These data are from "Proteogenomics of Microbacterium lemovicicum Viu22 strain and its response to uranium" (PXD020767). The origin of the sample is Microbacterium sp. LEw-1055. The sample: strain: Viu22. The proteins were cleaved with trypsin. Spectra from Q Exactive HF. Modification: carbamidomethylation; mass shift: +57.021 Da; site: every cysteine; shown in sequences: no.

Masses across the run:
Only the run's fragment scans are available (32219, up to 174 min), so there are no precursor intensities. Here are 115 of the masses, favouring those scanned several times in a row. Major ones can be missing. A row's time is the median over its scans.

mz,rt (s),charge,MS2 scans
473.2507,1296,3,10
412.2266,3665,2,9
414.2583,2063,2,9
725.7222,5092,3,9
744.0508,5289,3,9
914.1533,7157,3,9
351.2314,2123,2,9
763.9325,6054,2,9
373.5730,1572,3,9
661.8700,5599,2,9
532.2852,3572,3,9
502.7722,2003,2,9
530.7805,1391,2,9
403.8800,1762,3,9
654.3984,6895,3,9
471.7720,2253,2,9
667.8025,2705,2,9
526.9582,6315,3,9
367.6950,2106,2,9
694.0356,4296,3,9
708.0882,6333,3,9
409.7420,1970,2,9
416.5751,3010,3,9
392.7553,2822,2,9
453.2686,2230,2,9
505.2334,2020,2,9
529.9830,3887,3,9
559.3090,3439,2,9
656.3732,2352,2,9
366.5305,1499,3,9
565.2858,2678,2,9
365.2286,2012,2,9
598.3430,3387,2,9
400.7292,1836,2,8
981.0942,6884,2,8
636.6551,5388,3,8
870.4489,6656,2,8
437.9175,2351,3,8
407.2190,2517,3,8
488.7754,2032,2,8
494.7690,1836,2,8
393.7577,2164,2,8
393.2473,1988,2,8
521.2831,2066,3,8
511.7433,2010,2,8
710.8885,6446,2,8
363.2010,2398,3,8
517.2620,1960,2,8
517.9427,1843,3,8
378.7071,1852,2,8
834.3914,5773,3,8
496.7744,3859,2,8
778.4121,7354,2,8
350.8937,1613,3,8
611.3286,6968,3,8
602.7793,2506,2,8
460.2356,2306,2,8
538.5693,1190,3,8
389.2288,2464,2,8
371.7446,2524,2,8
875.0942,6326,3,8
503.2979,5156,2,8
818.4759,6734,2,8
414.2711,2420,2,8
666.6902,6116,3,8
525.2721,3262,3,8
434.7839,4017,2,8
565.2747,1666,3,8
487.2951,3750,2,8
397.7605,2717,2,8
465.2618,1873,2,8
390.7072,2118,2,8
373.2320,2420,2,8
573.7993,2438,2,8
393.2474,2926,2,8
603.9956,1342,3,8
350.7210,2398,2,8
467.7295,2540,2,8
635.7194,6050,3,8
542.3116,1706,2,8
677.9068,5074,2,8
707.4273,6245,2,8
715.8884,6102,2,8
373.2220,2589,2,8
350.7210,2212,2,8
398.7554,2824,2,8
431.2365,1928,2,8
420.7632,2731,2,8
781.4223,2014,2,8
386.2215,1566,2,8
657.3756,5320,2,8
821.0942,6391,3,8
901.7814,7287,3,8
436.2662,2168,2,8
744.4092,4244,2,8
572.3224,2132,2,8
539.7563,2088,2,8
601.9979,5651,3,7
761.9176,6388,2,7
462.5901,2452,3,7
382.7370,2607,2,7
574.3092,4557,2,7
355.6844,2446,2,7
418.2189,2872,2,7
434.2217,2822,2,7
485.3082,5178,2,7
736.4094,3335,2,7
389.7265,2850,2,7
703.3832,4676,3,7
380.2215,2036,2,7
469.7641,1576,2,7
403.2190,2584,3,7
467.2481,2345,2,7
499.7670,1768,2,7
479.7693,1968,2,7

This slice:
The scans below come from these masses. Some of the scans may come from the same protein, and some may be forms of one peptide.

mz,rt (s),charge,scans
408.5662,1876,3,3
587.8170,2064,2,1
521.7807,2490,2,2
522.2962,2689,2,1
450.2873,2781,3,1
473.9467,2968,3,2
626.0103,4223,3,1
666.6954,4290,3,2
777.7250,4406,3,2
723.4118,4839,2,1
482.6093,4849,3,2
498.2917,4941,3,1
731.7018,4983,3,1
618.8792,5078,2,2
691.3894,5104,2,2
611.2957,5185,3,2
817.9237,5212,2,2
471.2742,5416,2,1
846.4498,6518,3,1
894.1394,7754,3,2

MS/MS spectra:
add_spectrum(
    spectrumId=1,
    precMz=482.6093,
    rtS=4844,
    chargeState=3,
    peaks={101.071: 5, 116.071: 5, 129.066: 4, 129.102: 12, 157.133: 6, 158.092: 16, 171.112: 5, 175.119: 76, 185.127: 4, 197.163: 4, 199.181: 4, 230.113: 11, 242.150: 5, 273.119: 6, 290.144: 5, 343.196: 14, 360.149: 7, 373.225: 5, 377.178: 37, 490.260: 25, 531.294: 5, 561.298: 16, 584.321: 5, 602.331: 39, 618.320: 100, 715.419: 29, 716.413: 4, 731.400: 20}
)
Fragment annotation:
y6 618.32
y1 175.12
b6 602.33
y3 377.18
b7 715.42
y4 490.26
y7 731.40
y1-NH3 158.09
y5 561.30
internal ISAA 343.20
internal SAA 230.11
y3-NH3 360.15
y2-NH3 273.12
internal AL-CO 157.13
internal LG 171.11
internal GA-CO 101.07
b5 531.29
y2 290.14
b3 373.23
b6-H2O 584.32
internal LGA 242.15
internal AL 185.13
internal GA 129.07
Best match: KMISAALLGALSDR (0.98)

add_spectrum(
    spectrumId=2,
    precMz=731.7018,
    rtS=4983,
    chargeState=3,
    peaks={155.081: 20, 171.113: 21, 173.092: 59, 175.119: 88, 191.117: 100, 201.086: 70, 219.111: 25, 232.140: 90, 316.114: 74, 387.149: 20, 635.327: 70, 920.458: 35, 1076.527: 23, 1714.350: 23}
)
Fragment annotation:
internal FA-CO 191.12
y1 175.12
b3 316.11
y5 635.33
b2 201.09
a2 173.09
y8 920.46
internal FA 219.11
y10 1076.53
internal AV 171.11
b4 387.15
Best match: AEDALAVFATQGVEGVPEHPR (0.90)

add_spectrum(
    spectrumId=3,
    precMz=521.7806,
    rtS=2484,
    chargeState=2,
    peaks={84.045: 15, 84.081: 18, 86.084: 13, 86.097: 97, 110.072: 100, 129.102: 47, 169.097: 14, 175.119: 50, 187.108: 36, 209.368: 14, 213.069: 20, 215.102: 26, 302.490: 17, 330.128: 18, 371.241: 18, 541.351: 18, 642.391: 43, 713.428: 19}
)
Fragment annotation:
imm. L/I 86.10
y1 175.12
y6 642.39
a2 187.11
b2 215.10
y7 713.43
b3 330.13
y3 371.24
y5 541.35
Best match: VDDATGLPVR (0.99)

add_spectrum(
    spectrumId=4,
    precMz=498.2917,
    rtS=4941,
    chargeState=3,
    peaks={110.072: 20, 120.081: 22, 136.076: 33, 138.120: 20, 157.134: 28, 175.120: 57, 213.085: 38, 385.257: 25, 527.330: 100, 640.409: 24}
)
Fragment annotation:
y5 527.33
y1 175.12
y3 385.26
y6 640.41
Best match: NNAGIIGAAALAAPIR (0.90)

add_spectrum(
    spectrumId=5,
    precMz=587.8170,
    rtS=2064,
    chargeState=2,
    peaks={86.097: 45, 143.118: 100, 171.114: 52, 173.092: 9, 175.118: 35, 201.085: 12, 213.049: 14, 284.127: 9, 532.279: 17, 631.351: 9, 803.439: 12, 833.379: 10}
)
Fragment annotation:
a2 143.12
b2 171.11
y1 175.12
y6 532.28
y9 803.44
internal AE 201.09
internal TA 173.09
y7 631.35
Best match: AVAETAVSAAAGR selected as M+1 (0.90)

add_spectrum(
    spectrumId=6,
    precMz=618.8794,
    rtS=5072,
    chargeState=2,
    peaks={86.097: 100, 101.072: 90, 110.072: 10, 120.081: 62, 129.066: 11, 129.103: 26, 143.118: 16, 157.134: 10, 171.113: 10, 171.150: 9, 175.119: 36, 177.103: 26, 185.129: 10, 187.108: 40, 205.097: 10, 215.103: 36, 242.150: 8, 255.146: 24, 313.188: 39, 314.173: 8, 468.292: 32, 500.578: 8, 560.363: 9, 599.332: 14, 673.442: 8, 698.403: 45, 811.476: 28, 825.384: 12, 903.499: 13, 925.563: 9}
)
Fragment annotation:
imm. L/I 86.10
imm. Q 101.07
y6 698.40
b3 313.19
y1 175.12
y4 468.29
y7 811.48
y2-NH3 255.15
y5 599.33
b2 185.13
a2 157.13
internal QL 242.15
Best match: IAQLIVMPVPR (0.99)

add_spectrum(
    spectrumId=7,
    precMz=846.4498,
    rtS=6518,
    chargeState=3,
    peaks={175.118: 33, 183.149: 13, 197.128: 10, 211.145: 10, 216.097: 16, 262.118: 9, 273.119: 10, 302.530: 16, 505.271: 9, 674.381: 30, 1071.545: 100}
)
Fragment annotation:
y10 1071.55
y1 175.12
y6 674.38
b2 216.10
internal PL-CO 183.15
internal PV 197.13
b3 273.12
internal PL 211.15
internal NF 262.12
Best match: SQGATPVVAPLINFAPANDAVTLDR (0.60) / something else (0.40)

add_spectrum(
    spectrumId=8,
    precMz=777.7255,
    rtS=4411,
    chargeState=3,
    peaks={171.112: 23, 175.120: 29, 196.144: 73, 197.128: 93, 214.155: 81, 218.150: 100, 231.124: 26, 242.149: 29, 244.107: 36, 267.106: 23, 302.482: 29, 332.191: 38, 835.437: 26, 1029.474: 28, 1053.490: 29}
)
Fragment annotation:
y2 218.15
a2 214.16
y3 332.19
y10 1053.49
b2 242.15
y8 835.44
internal HE 267.11
internal LG 171.11
Best match: QLGITEKHEIESMGIDAFNAK (0.90)

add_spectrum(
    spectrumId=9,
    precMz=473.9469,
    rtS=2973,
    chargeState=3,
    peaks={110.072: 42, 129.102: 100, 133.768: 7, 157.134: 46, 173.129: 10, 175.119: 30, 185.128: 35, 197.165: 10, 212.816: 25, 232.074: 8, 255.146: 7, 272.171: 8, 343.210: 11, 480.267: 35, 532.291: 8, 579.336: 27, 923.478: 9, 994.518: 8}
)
Fragment annotation:
internal IA-CO 157.13
imm. H 110.07
y4 480.27
internal IA 185.13
y1 175.12
y5 579.34
y3 343.21
y8 923.48
internal AC 232.07
y9 994.52
y2 272.17
y2-NH3 255.15
Best match: KIALACALVHAPR (0.99)

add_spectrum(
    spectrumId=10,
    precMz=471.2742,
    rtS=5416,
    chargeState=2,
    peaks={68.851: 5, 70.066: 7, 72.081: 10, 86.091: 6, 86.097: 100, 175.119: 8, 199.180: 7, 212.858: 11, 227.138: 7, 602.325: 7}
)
Fragment annotation:
imm. L/I 86.10
imm. V 72.08
y1 175.12
b2 227.14
y6 602.33
Best match: (ac)-ALIEAVGAR (0.90)

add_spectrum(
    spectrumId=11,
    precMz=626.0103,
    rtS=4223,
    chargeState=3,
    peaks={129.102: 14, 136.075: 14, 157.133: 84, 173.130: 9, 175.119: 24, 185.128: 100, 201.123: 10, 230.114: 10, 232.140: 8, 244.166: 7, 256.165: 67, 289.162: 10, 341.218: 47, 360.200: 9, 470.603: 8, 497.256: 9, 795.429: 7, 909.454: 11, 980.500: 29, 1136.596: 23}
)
Fragment annotation:
b2 185.13
a2 157.13
b3 256.17
y10 980.50
y1 175.12
y12 1136.60
y9 909.45
y3 289.16
internal TQ 230.11
y5 497.26
y4 360.20
y2 232.14
y8 795.43
Best match: ALALAATQGVANAVQHAGGR (0.99)

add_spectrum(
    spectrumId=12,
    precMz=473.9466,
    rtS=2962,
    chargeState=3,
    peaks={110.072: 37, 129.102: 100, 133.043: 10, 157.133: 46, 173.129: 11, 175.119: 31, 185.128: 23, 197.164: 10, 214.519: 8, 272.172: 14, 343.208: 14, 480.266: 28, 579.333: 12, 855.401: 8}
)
The same precursor as scan 9 and at about the same time. Shared peaks include that scan's y1, y2, y3, y4 and y5.
Fragment annotation:
imm. H 110.07
y1 175.12
y4 480.27
y2 272.17
y3 343.21
y5 579.33
imm. C(cam) 133.04
Best match: KIALACALVHAPR (0.90)

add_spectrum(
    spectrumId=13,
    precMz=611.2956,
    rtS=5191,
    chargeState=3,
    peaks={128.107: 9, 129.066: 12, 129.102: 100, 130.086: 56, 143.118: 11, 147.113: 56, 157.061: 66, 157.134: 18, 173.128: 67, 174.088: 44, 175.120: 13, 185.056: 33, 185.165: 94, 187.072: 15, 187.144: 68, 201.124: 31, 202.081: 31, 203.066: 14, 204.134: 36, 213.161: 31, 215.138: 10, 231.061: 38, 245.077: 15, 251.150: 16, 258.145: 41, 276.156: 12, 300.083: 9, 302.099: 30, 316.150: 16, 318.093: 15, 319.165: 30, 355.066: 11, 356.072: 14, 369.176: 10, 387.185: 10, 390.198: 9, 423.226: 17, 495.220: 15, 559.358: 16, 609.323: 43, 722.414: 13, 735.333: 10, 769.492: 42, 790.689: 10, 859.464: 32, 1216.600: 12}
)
Fragment annotation:
y1-H2O 129.10
y1-NH3 130.09
y1 147.11
a2 174.09
y5 609.32
y2-H2O 258.15
b2-NH3 185.06
y7 859.46
b2 202.08
internal DDA 302.10
y3 423.23
internal DELH 495.22
internal SDD 318.09
y6 722.41
y10 1216.60
y2 276.16
b3-NH3 300.08
Best match: NSDDAIDELHISVFEK (0.99)

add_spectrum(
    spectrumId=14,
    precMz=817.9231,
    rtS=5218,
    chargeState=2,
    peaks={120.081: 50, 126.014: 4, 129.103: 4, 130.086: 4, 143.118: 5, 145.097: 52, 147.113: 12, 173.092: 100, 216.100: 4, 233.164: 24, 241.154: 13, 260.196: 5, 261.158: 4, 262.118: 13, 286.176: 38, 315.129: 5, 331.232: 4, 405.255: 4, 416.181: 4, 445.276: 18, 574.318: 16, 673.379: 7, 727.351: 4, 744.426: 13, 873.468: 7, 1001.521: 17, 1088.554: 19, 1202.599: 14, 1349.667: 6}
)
Fragment annotation:
b2 173.09
a2 145.10
imm. F 120.08
b3 286.18
internal LF-CO 233.16
y11 1088.55
y4 445.28
y10 1001.52
y5 574.32
y12 1202.60
y7 744.43
internal FN 262.12
y1 147.11
y6 673.38
y8 873.47
y13 1349.67
internal ENA 315.13
y2 260.20
internal LF 261.16
y1-H2O 129.10
y3 331.23
internal SGA 216.10
y1-NH3 130.09
Best match: TALFNSGAEAVENAIK (0.99)

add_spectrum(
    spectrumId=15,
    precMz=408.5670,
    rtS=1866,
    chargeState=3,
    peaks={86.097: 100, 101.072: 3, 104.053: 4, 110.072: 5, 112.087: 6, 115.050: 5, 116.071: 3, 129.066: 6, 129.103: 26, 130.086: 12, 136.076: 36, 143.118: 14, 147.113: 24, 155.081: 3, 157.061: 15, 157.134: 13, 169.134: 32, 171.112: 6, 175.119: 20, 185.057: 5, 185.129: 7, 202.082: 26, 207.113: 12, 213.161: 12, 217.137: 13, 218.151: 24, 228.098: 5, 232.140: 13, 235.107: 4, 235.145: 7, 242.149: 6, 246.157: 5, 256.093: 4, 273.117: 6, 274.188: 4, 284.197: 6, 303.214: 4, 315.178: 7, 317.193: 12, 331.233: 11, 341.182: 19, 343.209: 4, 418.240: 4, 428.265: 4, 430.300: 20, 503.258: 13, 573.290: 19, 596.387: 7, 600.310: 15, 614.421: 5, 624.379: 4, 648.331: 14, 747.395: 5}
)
Fragment annotation:
imm. L/I 86.10
y7-H2O++ 341.18
y6 600.31
y5 503.26
y3 317.19
a6 596.39
b3 315.18
imm. R-NH3 112.09
y2 246.16
b4 428.27
b6 624.38
Best match: TGRIPVPGEARA (0.99)

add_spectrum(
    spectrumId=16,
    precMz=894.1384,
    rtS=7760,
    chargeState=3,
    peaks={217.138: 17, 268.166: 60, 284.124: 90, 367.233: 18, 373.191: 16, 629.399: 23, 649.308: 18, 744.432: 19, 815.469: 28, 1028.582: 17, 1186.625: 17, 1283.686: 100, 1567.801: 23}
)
Fragment annotation:
y12 1283.69
internal PAD 284.12
internal VPA 268.17
y7 815.47
y5 629.40
y6 744.43
b5 649.31
internal VPAV 367.23
a2 217.14
y9 1028.58
y11 1186.63
b3 373.19
Best match: MIQFEVPAVVPADPSANVADLLVER (0.90)

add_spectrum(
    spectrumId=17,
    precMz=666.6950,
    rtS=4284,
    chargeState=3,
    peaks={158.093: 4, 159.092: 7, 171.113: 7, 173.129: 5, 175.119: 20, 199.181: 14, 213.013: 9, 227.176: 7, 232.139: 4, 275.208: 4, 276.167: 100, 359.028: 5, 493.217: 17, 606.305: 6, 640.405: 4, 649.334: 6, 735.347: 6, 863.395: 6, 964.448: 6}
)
Fragment annotation:
y1 175.12
y4 493.22
a2 199.18
b2 227.18
y6 735.35
y5 606.31
y8 964.45
y7 863.40
b6 640.41
y1-NH3 158.09
Best match: ILLKGDLPSPTQEITGCR (0.90)

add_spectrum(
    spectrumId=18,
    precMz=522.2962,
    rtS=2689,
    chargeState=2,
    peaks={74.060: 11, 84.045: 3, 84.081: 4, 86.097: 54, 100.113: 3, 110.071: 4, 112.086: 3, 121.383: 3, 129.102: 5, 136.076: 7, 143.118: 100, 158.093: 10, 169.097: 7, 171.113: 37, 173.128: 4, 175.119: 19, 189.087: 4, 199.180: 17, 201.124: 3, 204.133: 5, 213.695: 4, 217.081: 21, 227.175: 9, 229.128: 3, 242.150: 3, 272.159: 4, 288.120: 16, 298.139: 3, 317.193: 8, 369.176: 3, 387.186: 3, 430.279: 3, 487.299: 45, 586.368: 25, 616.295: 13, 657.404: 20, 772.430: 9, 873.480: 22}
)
Fragment annotation:
a2 143.12
imm. L/I 86.10
y5 487.30
b2 171.11
y6 586.37
y9 873.48
internal TD 217.08
y7 657.40
y1 175.12
internal TDA 288.12
imm. T 74.06
y1-NH3 158.09
y8 772.43
y3 317.19
internal TD-CO 189.09
b3 272.16
internal VT-CO 173.13
y4 430.28
y2-NH3 229.13
internal GIA 242.15
internal VT 201.12
b4-H2O 369.18
b4 387.19
imm. R-NH3 112.09
Best match: AVTDAVGIAAR (0.99)

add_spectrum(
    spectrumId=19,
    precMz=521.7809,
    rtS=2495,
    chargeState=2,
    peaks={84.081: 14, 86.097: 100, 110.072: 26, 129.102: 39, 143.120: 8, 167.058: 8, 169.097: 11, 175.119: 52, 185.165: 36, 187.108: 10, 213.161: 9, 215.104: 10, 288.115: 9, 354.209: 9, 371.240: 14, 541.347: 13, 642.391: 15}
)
The same precursor as scan 3 and at about the same time. The peaks in common include that scan's b2, y1, y3, y5 and y6.
Fragment annotation:
imm. L/I 86.10
y1 175.12
y6 642.39
y3 371.24
y5 541.35
a2 187.11
b2 215.10
y3-NH3 354.21
Best match: VDDATGLPVR (0.99)

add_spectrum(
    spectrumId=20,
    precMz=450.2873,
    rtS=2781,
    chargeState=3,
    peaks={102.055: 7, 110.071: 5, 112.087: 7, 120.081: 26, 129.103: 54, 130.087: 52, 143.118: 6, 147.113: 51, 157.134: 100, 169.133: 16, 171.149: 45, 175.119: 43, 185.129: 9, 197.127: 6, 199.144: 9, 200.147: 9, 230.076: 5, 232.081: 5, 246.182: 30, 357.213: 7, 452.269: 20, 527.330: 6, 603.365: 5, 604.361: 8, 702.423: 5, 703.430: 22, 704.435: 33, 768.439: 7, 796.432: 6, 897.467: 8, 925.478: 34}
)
Fragment annotation: none made
Best match: no peptide assigned

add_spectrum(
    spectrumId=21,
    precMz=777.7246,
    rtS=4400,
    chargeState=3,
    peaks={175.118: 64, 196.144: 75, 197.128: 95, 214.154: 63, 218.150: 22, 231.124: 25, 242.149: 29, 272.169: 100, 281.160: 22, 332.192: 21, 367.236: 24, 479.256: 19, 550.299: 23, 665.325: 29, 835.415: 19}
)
Same precursor as scan 8 and at about the same time. Shared peaks include that scan's b2, y2 and y3.
Fragment annotation:
a2 214.15
y6 665.33
b2 242.15
y5 550.30
y2 218.15
b3-H2O 281.16
y3 332.19
y4 479.26
Best match: QLGITEKHEIESMGIDAFNAK (0.90)

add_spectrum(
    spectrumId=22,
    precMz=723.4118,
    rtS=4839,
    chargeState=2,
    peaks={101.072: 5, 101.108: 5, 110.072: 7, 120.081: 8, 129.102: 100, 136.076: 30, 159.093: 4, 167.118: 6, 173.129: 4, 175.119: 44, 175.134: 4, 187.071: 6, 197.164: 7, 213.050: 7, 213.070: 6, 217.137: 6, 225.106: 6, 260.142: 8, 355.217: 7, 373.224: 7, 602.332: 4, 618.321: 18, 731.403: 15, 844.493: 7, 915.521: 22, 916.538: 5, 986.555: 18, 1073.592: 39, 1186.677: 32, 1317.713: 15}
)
The same neutral mass as scan 1, in a different charge state and at about the same time. Recurring here: scan 1's b3, b6, y1, y6 and y7.
Fragment annotation:
y1 175.12
y11 1073.59
y12 1186.68
y9 915.52
y6 618.32
y10 986.56
y13 1317.71
y7 731.40
b2 260.14
b3-H2O 355.22
y8 844.49
b3 373.22
a1 101.11
b6 602.33
Best match: KMISAALLGALSDR (0.99)

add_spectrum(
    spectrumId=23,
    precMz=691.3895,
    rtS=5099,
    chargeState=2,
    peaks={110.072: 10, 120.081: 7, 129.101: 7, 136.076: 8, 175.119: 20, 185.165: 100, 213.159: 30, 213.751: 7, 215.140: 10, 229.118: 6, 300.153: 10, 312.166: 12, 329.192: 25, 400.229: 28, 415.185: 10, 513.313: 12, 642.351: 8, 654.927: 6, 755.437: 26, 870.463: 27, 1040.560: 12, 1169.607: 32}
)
Fragment annotation:
a2 185.17
y11 1169.61
b2 213.16
y4 400.23
y8 870.46
y7 755.44
y3 329.19
y1 175.12
y3-NH3 312.17
y5 513.31
y10 1040.56
internal IEG 300.15
y6 642.35
internal LD 229.12
Best match: VIEGLDLEIAPGR (0.99)

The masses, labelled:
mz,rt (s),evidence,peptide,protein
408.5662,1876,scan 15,TGRIPVPGEARA,-
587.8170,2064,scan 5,AVAETAVSAAAGR selected as M+1,-
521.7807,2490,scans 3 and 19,VDDATGLPVR,-
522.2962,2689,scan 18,AVTDAVGIAAR,-
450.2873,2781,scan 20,unknown,-
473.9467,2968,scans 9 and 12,KIALACALVHAPR,-
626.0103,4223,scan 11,ALALAATQGVANAVQHAGGR,-
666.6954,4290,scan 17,ILLKGDLPSPTQEITGCR,-
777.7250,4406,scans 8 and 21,QLGITEKHEIESMGIDAFNAK,-
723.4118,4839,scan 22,KMISAALLGALSDR,-
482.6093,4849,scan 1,KMISAALLGALSDR,-
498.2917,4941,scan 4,NNAGIIGAAALAAPIR,-
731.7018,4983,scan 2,AEDALAVFATQGVEGVPEHPR,-
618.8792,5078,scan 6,IAQLIVMPVPR,-
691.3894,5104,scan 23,VIEGLDLEIAPGR,-
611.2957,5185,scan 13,NSDDAIDELHISVFEK,-
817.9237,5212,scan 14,TALFNSGAEAVENAIK,-
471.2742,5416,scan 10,(ac)-ALIEAVGAR,a variant or close relative of eno
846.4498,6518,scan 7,SQGATPVVAPLINFAPANDAVTLDR (uncertain),-
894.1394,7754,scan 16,MIQFEVPAVVPADPSANVADLLVER,-